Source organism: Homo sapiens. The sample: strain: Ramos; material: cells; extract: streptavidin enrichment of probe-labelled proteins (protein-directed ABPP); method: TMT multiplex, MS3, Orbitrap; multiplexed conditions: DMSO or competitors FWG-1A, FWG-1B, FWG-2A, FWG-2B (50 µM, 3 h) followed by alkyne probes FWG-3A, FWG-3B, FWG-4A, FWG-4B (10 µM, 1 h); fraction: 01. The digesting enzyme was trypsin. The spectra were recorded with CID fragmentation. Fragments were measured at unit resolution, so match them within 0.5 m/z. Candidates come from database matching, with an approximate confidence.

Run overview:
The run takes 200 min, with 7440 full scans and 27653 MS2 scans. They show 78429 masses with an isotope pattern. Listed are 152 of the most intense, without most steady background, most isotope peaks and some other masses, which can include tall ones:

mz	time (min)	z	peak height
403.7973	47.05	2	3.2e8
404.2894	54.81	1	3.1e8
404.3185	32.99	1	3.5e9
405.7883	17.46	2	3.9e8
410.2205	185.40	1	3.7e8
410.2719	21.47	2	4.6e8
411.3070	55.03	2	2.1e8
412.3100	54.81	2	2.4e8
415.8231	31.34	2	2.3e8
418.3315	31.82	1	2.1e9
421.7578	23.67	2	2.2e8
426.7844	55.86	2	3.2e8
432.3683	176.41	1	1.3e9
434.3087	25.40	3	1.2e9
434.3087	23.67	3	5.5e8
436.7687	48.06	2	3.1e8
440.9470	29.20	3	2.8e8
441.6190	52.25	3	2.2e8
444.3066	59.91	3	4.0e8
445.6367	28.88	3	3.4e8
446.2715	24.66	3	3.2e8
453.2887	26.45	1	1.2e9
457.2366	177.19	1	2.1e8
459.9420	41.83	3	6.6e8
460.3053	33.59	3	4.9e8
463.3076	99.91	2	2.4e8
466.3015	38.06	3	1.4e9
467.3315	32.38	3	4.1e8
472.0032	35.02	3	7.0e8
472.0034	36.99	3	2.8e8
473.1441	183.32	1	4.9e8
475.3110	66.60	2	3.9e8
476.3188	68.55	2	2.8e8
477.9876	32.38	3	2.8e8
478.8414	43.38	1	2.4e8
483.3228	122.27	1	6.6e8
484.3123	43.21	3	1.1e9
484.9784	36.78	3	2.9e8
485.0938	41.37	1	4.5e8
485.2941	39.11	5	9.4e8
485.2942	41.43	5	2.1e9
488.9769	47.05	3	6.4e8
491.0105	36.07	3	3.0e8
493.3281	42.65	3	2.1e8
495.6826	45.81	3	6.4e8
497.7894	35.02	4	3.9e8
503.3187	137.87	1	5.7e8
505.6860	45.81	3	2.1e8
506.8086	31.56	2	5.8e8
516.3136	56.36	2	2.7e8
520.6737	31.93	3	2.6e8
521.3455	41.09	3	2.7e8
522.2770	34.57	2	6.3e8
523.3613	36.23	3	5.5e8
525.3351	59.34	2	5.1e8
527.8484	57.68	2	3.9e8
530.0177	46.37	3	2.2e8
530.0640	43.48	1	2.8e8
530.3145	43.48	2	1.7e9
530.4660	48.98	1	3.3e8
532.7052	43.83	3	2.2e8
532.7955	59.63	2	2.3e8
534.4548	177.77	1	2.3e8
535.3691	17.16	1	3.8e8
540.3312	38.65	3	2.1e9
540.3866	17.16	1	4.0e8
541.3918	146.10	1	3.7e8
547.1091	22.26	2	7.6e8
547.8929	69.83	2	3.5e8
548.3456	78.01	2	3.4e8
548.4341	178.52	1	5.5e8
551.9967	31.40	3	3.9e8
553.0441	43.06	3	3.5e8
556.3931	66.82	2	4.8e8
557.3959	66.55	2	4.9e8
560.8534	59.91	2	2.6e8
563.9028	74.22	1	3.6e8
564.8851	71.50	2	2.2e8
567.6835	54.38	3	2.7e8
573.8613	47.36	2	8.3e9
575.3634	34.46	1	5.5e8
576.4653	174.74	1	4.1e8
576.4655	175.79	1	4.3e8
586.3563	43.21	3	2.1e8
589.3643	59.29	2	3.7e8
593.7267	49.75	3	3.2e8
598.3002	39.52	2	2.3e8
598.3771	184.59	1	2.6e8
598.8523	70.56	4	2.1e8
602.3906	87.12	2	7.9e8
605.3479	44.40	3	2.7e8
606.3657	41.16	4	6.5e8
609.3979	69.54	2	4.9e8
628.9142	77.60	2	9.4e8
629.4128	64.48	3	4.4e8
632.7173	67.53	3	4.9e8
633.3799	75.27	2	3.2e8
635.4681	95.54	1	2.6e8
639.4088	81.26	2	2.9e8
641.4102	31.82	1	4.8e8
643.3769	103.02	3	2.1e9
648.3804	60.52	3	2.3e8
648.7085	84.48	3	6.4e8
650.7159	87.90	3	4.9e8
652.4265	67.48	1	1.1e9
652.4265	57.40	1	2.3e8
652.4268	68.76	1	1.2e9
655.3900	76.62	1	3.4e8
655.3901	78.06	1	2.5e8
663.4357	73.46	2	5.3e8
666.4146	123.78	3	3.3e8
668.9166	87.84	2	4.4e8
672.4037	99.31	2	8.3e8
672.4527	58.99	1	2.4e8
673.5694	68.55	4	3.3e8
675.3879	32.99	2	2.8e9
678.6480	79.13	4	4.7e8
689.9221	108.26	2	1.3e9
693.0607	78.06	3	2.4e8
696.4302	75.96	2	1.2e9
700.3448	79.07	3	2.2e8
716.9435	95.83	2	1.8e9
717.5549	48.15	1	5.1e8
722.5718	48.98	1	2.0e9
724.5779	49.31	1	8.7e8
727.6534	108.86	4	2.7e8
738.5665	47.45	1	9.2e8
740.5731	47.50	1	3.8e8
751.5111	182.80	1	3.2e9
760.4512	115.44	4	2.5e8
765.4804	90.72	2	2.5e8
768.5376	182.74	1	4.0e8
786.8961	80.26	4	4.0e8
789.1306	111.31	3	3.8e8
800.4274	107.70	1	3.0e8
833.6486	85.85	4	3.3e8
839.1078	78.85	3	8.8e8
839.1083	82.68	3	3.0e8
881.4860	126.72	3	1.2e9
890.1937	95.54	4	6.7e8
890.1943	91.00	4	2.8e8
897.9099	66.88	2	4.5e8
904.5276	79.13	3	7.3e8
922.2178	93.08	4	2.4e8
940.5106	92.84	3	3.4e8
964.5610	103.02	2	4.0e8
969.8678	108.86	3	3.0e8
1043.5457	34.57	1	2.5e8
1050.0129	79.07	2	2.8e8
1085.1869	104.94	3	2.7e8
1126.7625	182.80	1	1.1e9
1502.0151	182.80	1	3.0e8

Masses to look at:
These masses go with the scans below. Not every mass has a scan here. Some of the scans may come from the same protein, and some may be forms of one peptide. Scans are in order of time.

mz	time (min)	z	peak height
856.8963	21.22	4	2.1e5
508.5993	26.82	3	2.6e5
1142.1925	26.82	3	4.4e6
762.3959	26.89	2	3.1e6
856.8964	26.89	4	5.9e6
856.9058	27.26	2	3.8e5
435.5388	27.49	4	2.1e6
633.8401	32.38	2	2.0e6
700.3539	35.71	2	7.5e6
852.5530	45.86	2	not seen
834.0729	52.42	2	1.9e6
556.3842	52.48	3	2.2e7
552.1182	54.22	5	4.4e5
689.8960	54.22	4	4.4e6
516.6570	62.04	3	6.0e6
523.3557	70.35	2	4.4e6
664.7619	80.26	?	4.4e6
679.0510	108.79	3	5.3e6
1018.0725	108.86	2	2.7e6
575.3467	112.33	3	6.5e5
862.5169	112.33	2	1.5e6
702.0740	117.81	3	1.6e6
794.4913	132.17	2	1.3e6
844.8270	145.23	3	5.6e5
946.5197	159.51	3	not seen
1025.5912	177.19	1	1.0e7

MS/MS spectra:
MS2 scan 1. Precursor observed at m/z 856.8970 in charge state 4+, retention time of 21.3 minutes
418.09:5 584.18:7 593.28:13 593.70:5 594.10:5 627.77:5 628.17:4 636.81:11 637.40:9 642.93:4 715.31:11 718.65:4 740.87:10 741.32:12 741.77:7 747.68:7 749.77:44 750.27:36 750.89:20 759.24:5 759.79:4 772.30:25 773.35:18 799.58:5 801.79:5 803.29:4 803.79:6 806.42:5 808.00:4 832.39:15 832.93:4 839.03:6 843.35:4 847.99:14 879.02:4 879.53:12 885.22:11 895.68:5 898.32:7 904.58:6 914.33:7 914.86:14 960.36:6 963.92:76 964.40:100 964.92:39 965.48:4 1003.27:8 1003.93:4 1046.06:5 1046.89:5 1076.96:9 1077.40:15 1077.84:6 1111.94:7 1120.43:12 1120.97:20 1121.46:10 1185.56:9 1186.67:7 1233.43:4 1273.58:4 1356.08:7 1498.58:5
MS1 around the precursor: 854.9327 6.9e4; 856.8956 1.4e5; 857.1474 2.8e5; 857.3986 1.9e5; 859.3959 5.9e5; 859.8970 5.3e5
Annotation: 418.09 = y3, 715.31 = y6, 772.30 = y7, 960.36 = y9, 1185.56 = y11, 593.28 = y11++, 636.81 = y12++, 1498.58 = y14, 749.77 = y14++, 799.58 = y15++, 1273.58 = b9, 637.40 = b9++, 914.86 = b14++, 964.40 = b15++, 1077.40 = b17++, 1120.97 = b18++, 740.87 = y14-H2O++, 1186.67 = y11 isotope
Peptide matches: {"[+304.2071]-SSEEVDGQHPAQEEVPESPQTSGPEAENR": "90%"}
Protein: CapZ-interacting protein (RCSD1, Q6JBY9)

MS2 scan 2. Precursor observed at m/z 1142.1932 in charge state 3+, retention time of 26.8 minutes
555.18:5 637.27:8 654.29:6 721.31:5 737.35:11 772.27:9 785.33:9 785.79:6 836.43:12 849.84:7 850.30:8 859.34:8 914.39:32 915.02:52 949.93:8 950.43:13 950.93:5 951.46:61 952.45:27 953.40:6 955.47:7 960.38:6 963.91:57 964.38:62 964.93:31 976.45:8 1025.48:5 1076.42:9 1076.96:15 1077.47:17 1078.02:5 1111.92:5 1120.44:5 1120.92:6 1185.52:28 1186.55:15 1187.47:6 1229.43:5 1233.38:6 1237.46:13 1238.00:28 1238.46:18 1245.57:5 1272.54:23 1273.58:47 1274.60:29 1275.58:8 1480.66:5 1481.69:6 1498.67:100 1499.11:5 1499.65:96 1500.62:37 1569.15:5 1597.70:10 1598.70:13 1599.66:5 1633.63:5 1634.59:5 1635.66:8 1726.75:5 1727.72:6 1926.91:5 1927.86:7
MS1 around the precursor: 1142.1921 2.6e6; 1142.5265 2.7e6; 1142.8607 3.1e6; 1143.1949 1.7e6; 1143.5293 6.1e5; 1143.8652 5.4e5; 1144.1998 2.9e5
The same neutral mass as scan 1, in a different charge state, but 6 min later. Recurring here: that scan's b9, b14++, b15++, b17++, y7, y9, y11 and y14.
Annotation: 772.27 = y7, 859.34 = y8, 960.38 = y9, 1185.52 = y11, 1272.54 = y12, 1498.67 = y14, 1597.70 = y15, 1726.75 = y16, 1076.42 = y20++, 1238.00 = y23++, 737.35 = b4, 836.43 = b5, 951.46 = b6, 1273.58 = b9, 721.31 = b11++, 785.33 = b12++, 850.30 = b13++, 914.39 = b14++, 1926.91 = b15, 964.38 = b15++, 1077.47 = b17++, 1120.44 = b18++, 1569.15 = b27++, 1480.66 = y14-H2O, 1481.69 = y14-NH3, 1245.57 = a9, 952.45 = b6 isotope, 1186.55 = y11 isotope, 1274.60 = b9 isotope, 1598.70 = y15 isotope, 1727.72 = y16 isotope, 1927.86 = b15 isotope
Peptide matches: {"[+304.2071]-SSEEVDGQHPAQEEVPESPQTSGPEAENR": "99%"}
Protein: CapZ-interacting protein (RCSD1, Q6JBY9)

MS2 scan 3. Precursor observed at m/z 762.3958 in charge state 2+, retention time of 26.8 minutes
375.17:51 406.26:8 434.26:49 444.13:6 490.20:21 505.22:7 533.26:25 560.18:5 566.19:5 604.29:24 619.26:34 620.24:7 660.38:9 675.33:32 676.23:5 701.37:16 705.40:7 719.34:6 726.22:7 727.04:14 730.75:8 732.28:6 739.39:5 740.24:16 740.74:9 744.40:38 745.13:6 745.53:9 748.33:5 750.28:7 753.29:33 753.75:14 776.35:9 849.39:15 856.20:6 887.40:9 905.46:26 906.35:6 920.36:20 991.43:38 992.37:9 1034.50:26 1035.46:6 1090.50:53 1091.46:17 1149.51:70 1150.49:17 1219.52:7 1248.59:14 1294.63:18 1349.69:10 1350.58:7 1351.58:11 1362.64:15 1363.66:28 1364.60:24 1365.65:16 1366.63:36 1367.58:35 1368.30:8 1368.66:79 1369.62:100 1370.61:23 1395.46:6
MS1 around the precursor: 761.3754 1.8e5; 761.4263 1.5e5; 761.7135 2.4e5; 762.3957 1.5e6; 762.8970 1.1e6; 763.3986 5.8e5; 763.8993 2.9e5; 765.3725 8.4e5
Annotation: 375.17 = y3, 490.20 = y4, 619.26 = y5, 748.33 = y6, 849.39 = y7, 920.36 = y8, 991.43 = y9, 1090.50 = y10, 434.26 = b1, 533.26 = b2, 604.29 = b3, 675.33 = b4, 776.35 = b5, 905.46 = b6, 1034.50 = b7, 1149.51 = b8, 1248.59 = b9, 1349.69 = b10, 887.40 = b6-H2O, 406.26 = a1, 505.22 = a2, 753.29 = precursor-H2O++, 620.24 = y5 isotope, 676.23 = b4 isotope, 906.35 = b6 isotope, 992.37 = y9 isotope, 1035.46 = b7 isotope, 1091.46 = y10 isotope, 1150.49 = b8 isotope, 1350.58 = b10 isotope
Peptide matches: {"[+304.2071]-EVAATEEDVTR": "99%"}
Protein: LIM domain only protein 7 (LMO7, Q8WWI1)

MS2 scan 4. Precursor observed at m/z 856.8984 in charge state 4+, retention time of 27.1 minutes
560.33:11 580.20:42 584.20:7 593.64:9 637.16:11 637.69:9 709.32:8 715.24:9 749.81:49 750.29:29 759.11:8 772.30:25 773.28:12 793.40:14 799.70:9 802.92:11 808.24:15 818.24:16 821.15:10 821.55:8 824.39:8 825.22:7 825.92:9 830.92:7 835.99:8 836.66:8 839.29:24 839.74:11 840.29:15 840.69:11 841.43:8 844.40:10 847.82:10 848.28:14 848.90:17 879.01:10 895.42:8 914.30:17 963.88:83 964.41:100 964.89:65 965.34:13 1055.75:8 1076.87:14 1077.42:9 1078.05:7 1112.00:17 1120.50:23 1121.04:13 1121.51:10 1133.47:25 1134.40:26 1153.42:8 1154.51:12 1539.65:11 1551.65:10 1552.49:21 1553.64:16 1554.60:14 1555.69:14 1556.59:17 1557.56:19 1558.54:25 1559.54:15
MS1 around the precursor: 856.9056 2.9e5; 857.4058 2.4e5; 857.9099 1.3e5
The same precursor as scan 1, but 6 min later. Recurring here: that scan's b15++, b17++, b18++, y6, y7, y14++ and y15++.
Annotation: 715.24 = y6, 772.30 = y7, 749.81 = y14++, 799.70 = y15++, 836.66 = b5, 914.30 = b14++, 964.41 = b15++, 1077.42 = b17++, 1120.50 = b18++, 1551.65 = b12-H2O, 580.20 = a3, 709.32 = a4, 773.28 = y7 isotope
Peptide matches: {"[+304.2071]-SSEEVDGQHPAQEEVPESPQTSGPEAENR": "90%"}
Protein: CapZ-interacting protein (RCSD1, Q6JBY9)

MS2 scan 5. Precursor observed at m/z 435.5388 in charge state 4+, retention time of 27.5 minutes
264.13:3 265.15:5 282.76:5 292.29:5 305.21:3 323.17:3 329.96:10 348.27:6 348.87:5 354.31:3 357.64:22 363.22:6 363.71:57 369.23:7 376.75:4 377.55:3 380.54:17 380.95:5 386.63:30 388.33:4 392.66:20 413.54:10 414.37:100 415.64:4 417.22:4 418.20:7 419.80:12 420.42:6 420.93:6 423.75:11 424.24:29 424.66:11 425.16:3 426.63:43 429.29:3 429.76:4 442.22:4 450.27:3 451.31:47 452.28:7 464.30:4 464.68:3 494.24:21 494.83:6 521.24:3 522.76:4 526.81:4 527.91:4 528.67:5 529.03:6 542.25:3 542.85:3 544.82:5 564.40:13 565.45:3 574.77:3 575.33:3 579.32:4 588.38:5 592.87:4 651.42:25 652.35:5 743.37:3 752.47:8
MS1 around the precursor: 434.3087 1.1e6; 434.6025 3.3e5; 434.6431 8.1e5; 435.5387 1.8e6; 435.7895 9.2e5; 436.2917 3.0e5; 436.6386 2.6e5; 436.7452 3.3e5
Annotation: 451.31 = y1, 564.40 = y2, 651.42 = y3, 752.47 = y4, 494.24 = b3++, 363.71 = b4+++, 392.66 = b5+++, 452.28 = y1 isotope, 565.45 = y2 isotope, 652.35 = y3 isotope
Peptide matches: {"[+304.2071]-K[+304.2071]HITSLK[+304.2071]": "95%"}
Protein: General transcription factor IIH subunit 2-like protein (GTF2H2C, Q6P1K8) (or a close relative)

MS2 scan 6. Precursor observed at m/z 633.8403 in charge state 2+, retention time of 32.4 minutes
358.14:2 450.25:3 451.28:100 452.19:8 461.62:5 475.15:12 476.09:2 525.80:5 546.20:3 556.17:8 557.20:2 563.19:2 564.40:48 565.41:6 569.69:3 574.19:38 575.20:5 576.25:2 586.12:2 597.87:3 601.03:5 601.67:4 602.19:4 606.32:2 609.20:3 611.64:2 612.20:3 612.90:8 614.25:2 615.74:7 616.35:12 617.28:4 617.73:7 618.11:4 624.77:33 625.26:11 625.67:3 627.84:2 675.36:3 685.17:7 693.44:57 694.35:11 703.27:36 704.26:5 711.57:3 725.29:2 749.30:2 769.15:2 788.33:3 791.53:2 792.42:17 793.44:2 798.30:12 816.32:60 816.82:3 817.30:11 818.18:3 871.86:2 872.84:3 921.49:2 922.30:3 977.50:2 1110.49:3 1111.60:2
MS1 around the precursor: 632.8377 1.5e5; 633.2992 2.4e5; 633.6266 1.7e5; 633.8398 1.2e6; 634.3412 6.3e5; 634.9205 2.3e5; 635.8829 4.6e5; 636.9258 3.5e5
Annotation: 451.28 = y1, 564.40 = y2, 693.44 = y3, 792.42 = y4, 921.49 = y5, 525.80 = y6++, 475.15 = b4, 574.19 = b5, 703.27 = b6, 816.32 = b7, 556.17 = b5-H2O, 685.17 = b6-H2O, 798.30 = b7-H2O, 788.33 = a7, 624.77 = precursor-H2O++, 452.19 = y1 isotope, 476.09 = b4 isotope, 557.20 = b5-H2O isotope, 565.41 = y2 isotope, 575.20 = b5 isotope, 694.35 = y3 isotope, 704.26 = b6 isotope, 793.44 = y4 isotope
Peptide matches: {"DTEEVELK[+304.2071]": "99%"}
Protein: Translocation protein SEC63 homolog (SEC63, Q9UGP8)

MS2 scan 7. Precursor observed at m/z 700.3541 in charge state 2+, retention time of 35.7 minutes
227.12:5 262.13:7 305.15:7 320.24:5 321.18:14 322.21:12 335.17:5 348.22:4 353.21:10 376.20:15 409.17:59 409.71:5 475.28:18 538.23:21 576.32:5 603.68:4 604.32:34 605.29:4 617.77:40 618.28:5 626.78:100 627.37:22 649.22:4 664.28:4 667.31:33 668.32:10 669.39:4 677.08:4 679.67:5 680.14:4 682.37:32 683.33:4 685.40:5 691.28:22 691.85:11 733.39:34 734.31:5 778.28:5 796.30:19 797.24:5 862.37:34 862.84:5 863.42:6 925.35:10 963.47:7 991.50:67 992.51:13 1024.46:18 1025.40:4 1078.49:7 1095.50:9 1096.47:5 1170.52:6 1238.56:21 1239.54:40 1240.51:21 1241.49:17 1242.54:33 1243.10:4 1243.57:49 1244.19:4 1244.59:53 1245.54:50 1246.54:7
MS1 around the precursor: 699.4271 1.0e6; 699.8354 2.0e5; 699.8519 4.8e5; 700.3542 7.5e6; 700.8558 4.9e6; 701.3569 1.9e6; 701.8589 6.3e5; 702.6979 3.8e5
Annotation: 409.17 = y3, 538.23 = y4, 667.31 = y5, 796.30 = y6, 925.35 = y7, 1024.46 = y8, 376.20 = b1, 475.28 = b2, 604.32 = b3, 733.39 = b4, 862.37 = b5, 991.50 = b6, 1078.49 = b7, 617.77 = b8++, 305.15 = y2-NH3, 649.22 = y5-H2O, 778.28 = y6-H2O, 348.22 = a1, 576.32 = a3, 963.47 = a6, 691.28 = precursor-H2O++, 605.29 = b3 isotope, 668.32 = y5 isotope, 734.31 = b4 isotope, 797.24 = y6 isotope, 992.51 = b6 isotope, 1025.40 = y8 isotope
Peptide matches: {"[+304.2071]-AVEEEESRF": "99%"}
Protein: Cytohesin-interacting protein (CYTIP, O60759)

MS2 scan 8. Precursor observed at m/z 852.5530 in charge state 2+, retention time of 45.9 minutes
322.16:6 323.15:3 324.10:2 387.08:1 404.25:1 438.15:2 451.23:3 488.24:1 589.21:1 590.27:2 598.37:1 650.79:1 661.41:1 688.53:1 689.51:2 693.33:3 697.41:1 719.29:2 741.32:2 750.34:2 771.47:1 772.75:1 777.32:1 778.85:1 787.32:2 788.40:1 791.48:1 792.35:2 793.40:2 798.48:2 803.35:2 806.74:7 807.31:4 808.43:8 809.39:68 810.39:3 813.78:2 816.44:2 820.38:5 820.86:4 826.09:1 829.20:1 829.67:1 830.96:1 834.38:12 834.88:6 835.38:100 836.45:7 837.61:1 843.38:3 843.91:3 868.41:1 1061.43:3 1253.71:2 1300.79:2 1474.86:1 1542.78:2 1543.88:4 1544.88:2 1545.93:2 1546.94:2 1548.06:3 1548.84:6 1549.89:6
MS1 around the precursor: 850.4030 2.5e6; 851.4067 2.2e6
Annotation: 451.23 = y1, 1253.71 = b6, 808.43 = a2
Peptide matches: {"[+304.2071]-VK[+304.2071]GNVFK[+304.2071]": "90%"}
Protein: Large ribosomal subunit protein eL19 (RPL19, P84098)

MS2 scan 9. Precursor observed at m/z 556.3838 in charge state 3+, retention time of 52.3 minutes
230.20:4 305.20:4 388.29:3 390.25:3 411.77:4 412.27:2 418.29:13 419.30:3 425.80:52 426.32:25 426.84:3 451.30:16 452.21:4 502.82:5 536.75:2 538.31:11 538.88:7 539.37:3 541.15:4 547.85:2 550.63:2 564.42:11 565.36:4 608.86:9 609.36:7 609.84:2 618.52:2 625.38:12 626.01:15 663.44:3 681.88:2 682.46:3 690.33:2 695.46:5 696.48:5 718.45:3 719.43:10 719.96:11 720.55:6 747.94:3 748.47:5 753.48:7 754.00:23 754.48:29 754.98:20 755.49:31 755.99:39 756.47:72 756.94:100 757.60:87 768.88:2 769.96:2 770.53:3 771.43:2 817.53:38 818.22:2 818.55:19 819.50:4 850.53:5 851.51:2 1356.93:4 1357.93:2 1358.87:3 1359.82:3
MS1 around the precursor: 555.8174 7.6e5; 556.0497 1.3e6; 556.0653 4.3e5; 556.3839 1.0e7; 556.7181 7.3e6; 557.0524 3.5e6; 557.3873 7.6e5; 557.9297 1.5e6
Annotation: 451.30 = y1, 564.42 = y2, 663.44 = y3, 817.53 = y5, 625.38 = y6++, 418.29 = b1, 850.53 = b2, 425.80 = b2++, 502.82 = b4++, 608.86 = b6++, 390.25 = a1, 419.30 = b1 isotope, 452.21 = y1 isotope, 565.36 = y2 isotope, 851.51 = b2 isotope
Peptide matches: {"[+304.2071]-LK[+304.2071]PGVIK[+304.2071]": "99%"}
Protein: LIM domain only protein 7 (LMO7, Q8WWI1)

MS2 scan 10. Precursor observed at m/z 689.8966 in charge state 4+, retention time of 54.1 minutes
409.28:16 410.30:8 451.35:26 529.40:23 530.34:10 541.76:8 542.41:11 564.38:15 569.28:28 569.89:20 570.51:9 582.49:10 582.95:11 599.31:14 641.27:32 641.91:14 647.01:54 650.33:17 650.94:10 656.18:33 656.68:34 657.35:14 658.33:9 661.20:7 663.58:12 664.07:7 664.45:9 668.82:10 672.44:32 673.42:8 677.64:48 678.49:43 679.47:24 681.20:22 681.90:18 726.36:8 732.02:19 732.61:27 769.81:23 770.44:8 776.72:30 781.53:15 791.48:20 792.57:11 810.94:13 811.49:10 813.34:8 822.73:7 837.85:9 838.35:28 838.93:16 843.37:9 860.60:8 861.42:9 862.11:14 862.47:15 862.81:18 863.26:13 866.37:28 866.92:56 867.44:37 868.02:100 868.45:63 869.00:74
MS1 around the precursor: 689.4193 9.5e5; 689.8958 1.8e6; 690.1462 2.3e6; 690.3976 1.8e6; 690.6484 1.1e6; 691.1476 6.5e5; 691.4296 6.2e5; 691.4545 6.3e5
Annotation: 451.35 = y1, 564.38 = y2, 791.48 = y4, 867.44 = y12++, 866.92 = b10++, 656.18 = b12+++, 792.57 = y4 isotope
Peptide matches: {"[+304.2071]-K[+304.2071]AQSNPYYNGPHLNLK[+304.2071]": "99%"}
Protein: LIM domain only protein 7 (LMO7, Q8WWI1)

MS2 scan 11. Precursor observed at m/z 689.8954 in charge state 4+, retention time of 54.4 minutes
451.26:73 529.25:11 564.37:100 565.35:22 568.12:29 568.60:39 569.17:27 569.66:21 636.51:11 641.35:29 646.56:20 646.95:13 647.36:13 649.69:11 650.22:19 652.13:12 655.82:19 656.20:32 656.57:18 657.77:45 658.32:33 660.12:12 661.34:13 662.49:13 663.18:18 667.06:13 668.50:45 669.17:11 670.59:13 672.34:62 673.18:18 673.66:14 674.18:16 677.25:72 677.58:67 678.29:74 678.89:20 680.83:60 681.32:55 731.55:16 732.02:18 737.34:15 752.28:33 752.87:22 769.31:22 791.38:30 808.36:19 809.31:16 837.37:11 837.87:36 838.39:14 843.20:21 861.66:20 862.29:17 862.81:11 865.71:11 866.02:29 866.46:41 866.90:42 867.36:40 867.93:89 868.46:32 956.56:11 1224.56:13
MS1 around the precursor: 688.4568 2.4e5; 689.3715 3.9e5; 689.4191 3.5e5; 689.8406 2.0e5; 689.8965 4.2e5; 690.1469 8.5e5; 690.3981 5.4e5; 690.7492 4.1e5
The same precursor as scan 10 and at about the same time. Recurring here: that scan's b10++, b12+++, y1, y2, y4 and y12++.
Annotation: 451.26 = y1, 564.37 = y2, 678.29 = y3, 791.38 = y4, 680.83 = y9++, 867.93 = y12++, 737.34 = b1, 808.36 = b2, 837.87 = b9++, 866.90 = b10++, 656.20 = b12+++, 661.34 = y3-NH3, 565.35 = y2 isotope
Peptide matches: {"[+304.2071]-K[+304.2071]AQSNPYYNGPHLNLK[+304.2071]": "99%"}
Protein: LIM domain only protein 7 (LMO7, Q8WWI1)

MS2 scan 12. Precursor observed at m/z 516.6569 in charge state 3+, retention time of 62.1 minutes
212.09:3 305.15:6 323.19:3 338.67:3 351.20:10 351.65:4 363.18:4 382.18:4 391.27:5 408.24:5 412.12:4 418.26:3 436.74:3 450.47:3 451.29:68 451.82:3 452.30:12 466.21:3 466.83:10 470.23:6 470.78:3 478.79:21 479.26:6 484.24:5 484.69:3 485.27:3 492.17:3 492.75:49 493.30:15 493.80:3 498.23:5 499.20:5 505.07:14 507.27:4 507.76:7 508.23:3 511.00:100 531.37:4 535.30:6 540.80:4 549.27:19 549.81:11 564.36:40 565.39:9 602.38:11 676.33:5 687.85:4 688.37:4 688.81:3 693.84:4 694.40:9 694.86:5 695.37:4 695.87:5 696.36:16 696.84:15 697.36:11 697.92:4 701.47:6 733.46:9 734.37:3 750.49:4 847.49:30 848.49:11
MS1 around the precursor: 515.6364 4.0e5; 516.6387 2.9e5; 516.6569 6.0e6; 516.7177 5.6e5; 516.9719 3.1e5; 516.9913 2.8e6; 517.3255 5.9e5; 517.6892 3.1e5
Annotation: 451.29 = y1, 564.36 = y2, 701.47 = y3, 351.20 = y3++, 408.24 = y4++, 418.26 = b1, 531.37 = b2, 602.38 = b3, 733.46 = b4, 847.49 = b5, 492.75 = b6++, 549.27 = b7++, 511.00 = precursor-H2O+++, 565.39 = y2 isotope, 734.37 = b4 isotope, 848.49 = b5 isotope
Peptide matches: {"[+304.2071]-ILAMNHLK[+304.2071]": "99%"}
Protein: HEAT repeat-containing protein 1 (HEATR1, Q9H583)

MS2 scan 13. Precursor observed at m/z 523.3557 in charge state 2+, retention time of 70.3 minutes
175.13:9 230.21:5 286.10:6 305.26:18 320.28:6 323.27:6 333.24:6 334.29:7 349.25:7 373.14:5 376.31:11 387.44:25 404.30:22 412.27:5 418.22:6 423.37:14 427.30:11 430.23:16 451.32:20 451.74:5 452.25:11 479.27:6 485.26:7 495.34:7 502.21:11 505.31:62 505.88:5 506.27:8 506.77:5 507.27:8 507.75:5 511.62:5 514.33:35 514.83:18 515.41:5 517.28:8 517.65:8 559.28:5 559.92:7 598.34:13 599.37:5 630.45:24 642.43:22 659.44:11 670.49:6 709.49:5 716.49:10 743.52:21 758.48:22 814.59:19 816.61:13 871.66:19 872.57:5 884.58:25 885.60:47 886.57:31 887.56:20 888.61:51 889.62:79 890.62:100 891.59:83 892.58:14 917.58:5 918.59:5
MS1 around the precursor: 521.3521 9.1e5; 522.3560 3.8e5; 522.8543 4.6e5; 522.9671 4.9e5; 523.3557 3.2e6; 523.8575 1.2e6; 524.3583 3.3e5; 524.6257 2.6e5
Annotation: 175.13 = y1, 642.43 = y6, 404.30 = b1, 517.28 = b2, 630.45 = b3, 743.52 = b4, 814.59 = b5, 871.66 = b6, 286.10 = y3-NH3, 376.31 = a1, 514.33 = precursor-H2O++, 872.57 = b6 isotope
Peptide matches: {"[+304.2071]-VLLLAGR": "85%", "something else": "15%"}
Protein: Major centromere autoantigen B (CENPB, P07199)

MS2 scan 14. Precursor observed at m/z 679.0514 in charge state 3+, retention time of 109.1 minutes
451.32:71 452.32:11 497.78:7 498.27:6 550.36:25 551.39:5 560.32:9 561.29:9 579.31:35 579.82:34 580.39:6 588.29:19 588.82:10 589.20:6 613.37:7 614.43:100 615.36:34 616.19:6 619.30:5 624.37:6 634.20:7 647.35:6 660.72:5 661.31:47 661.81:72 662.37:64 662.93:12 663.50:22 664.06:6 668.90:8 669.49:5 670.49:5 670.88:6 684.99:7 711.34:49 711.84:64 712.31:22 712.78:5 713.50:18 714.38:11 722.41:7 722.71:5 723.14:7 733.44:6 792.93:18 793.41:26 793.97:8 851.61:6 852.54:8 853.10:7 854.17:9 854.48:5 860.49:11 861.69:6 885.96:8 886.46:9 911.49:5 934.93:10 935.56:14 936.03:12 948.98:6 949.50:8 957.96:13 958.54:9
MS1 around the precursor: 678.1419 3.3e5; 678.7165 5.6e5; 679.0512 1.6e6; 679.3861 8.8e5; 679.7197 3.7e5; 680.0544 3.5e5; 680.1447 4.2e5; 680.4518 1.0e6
Annotation: 451.32 = y1, 614.43 = y2, 860.49 = y4, 911.49 = b5, 588.29 = b7++, 661.81 = b8++, 711.84 = b9++, 793.41 = b10++, 579.31 = b7-H2O++, 452.32 = y1 isotope, 615.36 = y2 isotope
Peptide matches: {"[+304.2071]-TTQIYTYFVYK[+304.2071]": "90%"}
Protein: Translocation protein SEC63 homolog (SEC63, Q9UGP8)

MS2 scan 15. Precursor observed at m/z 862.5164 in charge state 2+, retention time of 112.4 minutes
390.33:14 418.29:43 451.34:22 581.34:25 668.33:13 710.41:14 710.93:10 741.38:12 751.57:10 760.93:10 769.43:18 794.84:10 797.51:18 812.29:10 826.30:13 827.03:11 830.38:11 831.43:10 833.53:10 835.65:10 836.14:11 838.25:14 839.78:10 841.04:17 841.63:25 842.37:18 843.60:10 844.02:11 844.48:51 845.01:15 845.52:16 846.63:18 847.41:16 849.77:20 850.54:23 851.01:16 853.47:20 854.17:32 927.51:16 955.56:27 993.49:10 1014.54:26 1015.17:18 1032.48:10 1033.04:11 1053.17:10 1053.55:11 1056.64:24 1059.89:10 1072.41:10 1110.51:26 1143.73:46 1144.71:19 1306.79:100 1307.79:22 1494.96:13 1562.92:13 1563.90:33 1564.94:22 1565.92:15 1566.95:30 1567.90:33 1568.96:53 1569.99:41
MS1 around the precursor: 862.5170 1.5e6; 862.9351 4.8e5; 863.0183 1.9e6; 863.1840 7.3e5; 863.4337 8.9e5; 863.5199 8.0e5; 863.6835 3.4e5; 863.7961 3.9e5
Annotation: 710.41 = y6, 797.51 = y7, 955.56 = y9, 1056.64 = y10, 1143.73 = y11, 1306.79 = y12, 418.29 = b1, 581.34 = b2, 668.33 = b3, 769.43 = b4, 927.51 = b6, 1014.54 = b7, 850.54 = y8-H2O, 390.33 = a1, 741.38 = a4, 853.47 = precursor-H2O++, 1144.71 = y11 isotope, 1307.79 = y12 isotope
Peptide matches: {"[+304.2071]-LYSTSASPLVLLR": "99%"}
Protein: Ubiquinone biosynthesis monooxygenase COQ6, mitochondrial (COQ6, Q9Y2Z9)

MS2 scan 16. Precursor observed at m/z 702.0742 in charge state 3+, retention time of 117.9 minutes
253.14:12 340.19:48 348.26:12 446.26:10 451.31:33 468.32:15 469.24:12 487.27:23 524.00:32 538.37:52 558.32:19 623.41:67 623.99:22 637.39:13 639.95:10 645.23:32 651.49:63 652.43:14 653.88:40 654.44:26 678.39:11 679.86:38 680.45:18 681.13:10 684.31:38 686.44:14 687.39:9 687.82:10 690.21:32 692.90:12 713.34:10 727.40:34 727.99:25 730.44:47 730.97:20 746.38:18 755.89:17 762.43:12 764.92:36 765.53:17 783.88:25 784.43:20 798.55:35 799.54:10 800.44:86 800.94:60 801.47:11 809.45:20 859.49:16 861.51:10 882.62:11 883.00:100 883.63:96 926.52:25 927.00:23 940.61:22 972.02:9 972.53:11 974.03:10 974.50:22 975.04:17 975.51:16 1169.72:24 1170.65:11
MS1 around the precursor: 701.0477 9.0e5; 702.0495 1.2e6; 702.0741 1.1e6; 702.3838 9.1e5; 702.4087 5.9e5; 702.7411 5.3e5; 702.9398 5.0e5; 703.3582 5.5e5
Annotation: 451.31 = y1, 538.37 = y2, 651.49 = y3, 798.55 = y4, 468.32 = y5++, 678.39 = b3, 940.61 = b5, 1169.72 = b7, 653.88 = b8++, 727.40 = b9++, 783.88 = b10++, 652.43 = y3 isotope, 799.54 = y4 isotope, 1170.65 = b7 isotope
Peptide matches: {"[+304.2071]-IFLFDTQHFISK[+304.2071]": "99%"}
Protein: HEAT repeat-containing protein 1 (HEATR1, Q9H583)

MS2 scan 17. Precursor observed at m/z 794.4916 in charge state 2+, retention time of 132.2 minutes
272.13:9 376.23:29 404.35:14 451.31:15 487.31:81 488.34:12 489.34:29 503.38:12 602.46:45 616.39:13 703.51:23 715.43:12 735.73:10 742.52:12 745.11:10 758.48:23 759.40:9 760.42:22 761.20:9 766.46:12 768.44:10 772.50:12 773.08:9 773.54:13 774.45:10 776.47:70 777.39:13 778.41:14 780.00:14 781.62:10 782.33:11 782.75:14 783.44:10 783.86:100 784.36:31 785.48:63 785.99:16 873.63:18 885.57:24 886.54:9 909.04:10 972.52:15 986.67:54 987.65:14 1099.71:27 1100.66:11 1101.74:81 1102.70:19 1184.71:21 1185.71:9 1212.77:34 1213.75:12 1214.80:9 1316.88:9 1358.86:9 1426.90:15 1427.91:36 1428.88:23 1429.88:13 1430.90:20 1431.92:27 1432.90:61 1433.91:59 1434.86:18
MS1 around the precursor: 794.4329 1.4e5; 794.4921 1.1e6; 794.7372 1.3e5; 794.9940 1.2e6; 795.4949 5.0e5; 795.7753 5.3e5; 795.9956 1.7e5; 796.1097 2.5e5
Annotation: 487.31 = y4, 715.43 = y6, 885.57 = y8, 1099.71 = y10, 1212.77 = y11, 376.23 = b1, 489.34 = b2, 703.51 = b4, 760.42 = b5, 873.63 = b6, 1101.74 = b8, 742.52 = b5-H2O, 602.46 = b3 or y5, 986.67 = y9 or b7, 785.48 = precursor-H2O++, 488.34 = y4 isotope, 886.54 = y8 isotope, 1100.66 = y10 isotope, 1102.70 = b8 isotope, 1213.75 = y11 isotope
Peptide matches: {"[+304.2071]-ALLTGLLDLQAR": "99%"}
Protein: 4-aminobutyrate aminotransferase, mitochondrial (ABAT, P80404)

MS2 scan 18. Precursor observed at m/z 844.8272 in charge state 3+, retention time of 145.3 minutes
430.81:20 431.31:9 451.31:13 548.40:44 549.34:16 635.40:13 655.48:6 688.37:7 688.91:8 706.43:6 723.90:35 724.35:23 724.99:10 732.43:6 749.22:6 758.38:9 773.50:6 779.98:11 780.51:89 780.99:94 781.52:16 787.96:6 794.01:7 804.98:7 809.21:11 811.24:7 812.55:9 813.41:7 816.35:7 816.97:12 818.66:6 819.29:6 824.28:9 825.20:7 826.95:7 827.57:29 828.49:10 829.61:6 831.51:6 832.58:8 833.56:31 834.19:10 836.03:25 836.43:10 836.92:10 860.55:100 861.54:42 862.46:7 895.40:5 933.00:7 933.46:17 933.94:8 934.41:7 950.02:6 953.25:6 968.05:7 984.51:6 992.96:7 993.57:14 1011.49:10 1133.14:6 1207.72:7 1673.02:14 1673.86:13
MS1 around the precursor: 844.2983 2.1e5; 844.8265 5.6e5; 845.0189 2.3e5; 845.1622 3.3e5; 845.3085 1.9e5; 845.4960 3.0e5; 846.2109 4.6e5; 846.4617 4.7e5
Annotation: 451.31 = y1, 548.40 = y2, 635.40 = y3, 706.43 = y4, 860.55 = y6, 430.81 = y6++, 1207.72 = b8, 723.90 = b11++, 780.51 = b12++, 1673.02 = b13, 836.03 = y14-H2O++, 827.57 = b5-NH3, 549.34 = y2 isotope, 828.49 = b5-NH3 isotope, 861.54 = y6 isotope, 1673.86 = b13 isotope
Peptide matches: {"[+304.2071]-LQANLTFDPAALLPGASPK[+304.2071]": "90%"}
Protein: CapZ-interacting protein (RCSD1, Q6JBY9)

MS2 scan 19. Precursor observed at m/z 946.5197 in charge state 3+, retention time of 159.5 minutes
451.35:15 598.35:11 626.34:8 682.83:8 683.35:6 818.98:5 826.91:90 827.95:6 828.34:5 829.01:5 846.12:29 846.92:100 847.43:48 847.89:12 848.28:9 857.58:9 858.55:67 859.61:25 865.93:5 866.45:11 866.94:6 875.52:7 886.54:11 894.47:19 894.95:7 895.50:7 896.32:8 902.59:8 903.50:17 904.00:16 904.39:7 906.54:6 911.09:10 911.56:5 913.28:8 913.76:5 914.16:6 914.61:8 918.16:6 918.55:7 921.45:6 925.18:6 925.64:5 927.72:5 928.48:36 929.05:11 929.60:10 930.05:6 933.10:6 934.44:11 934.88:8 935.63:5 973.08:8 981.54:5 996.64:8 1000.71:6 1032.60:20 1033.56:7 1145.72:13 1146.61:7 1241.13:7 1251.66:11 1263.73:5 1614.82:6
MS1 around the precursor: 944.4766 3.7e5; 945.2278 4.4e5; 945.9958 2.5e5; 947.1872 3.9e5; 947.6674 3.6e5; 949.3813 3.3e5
Annotation: 451.35 = y1, 598.35 = y2, 858.55 = y4, 1032.60 = y6, 1145.72 = y7, 894.47 = b5, 1251.66 = b8, 682.83 = b9++, 846.92 = b12++, 903.50 = b13++, 928.48 = y5-NH3, 981.54 = b15-H2O++, 866.45 = a5, 859.61 = y4 isotope, 1033.56 = y6 isotope, 1146.61 = y7 isotope
Peptide matches: {"[+304.2071]-TM[+15.9949]NLNPM[+15.9949]ILTNILSSPYFK[+304.2071]": "90%"}
Protein: Pre-mRNA-splicing factor 38B (PRPF38B, Q5VTL8)

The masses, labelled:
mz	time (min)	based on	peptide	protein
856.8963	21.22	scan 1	[+304.2071]-SSEEVDGQHPAQEEVPESPQTSGPEAENR	RCSD1
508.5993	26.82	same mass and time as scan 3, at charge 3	[+304.2071]-EVAATEEDVTR	LMO7
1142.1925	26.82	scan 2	[+304.2071]-SSEEVDGQHPAQEEVPESPQTSGPEAENR	RCSD1
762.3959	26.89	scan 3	[+304.2071]-EVAATEEDVTR	LMO7
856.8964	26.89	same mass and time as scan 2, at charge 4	[+304.2071]-SSEEVDGQHPAQEEVPESPQTSGPEAENR	RCSD1
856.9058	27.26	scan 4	[+304.2071]-SSEEVDGQHPAQEEVPESPQTSGPEAENR	RCSD1
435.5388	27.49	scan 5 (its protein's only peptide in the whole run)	[+304.2071]-K[+304.2071]HITSLK[+304.2071]	GTF2H2C (or a close relative) (rests on one peptide)
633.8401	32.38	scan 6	DTEEVELK[+304.2071]	SEC63
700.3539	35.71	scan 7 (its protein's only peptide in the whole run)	[+304.2071]-AVEEEESRF	CYTIP (rests on one peptide)
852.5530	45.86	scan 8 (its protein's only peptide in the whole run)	[+304.2071]-VK[+304.2071]GNVFK[+304.2071]	RPL19 (rests on one peptide)
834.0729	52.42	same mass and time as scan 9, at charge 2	[+304.2071]-LK[+304.2071]PGVIK[+304.2071]	LMO7
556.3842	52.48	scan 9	[+304.2071]-LK[+304.2071]PGVIK[+304.2071]	LMO7
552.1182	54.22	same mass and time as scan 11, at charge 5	[+304.2071]-K[+304.2071]AQSNPYYNGPHLNLK[+304.2071]	LMO7
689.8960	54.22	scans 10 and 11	[+304.2071]-K[+304.2071]AQSNPYYNGPHLNLK[+304.2071]	LMO7
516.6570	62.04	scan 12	[+304.2071]-ILAMNHLK[+304.2071]	HEATR1
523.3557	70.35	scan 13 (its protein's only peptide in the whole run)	[+304.2071]-VLLLAGR	CENPB (rests on one peptide)
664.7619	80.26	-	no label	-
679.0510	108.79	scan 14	[+304.2071]-TTQIYTYFVYK[+304.2071]	SEC63
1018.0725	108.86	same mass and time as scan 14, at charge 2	[+304.2071]-TTQIYTYFVYK[+304.2071]	SEC63
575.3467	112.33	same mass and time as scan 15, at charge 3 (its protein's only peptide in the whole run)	[+304.2071]-LYSTSASPLVLLR	COQ6 (rests on one peptide)
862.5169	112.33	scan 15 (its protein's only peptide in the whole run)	[+304.2071]-LYSTSASPLVLLR	COQ6 (rests on one peptide)
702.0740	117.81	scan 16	[+304.2071]-IFLFDTQHFISK[+304.2071]	HEATR1
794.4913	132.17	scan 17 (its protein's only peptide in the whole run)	[+304.2071]-ALLTGLLDLQAR	ABAT (rests on one peptide)
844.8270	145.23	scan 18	[+304.2071]-LQANLTFDPAALLPGASPK[+304.2071]	RCSD1
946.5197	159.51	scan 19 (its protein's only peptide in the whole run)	[+304.2071]-TM[+15.9949]NLNPM[+15.9949]ILTNILSSPYFK[+304.2071]	PRPF38B (rests on one peptide)
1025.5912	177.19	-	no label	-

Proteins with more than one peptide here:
- Scans 1, 2, 4 and 18: 2 peptides of CapZ-interacting protein (RCSD1, Q6JBY9). These scans cover residues 89-107 and 267-295 of its 416 residues.
- Scans 3, 9, 10 and 11: 3 peptides of LIM domain only protein 7 (LMO7, Q8WWI1). These scans cover residues 104-110, 179-194 and 975-985 of its 1683 residues.
- Scans 6 and 14: 2 peptides of Translocation protein SEC63 homolog (SEC63, Q9UGP8). These scans cover residues 227-237 and 675-682 of its 760 residues.
- Scans 12 and 16: 2 peptides of HEAT repeat-containing protein 1 (HEATR1, Q9H583). These scans cover residues 496-503 and 2002-2013 of its 2144 residues.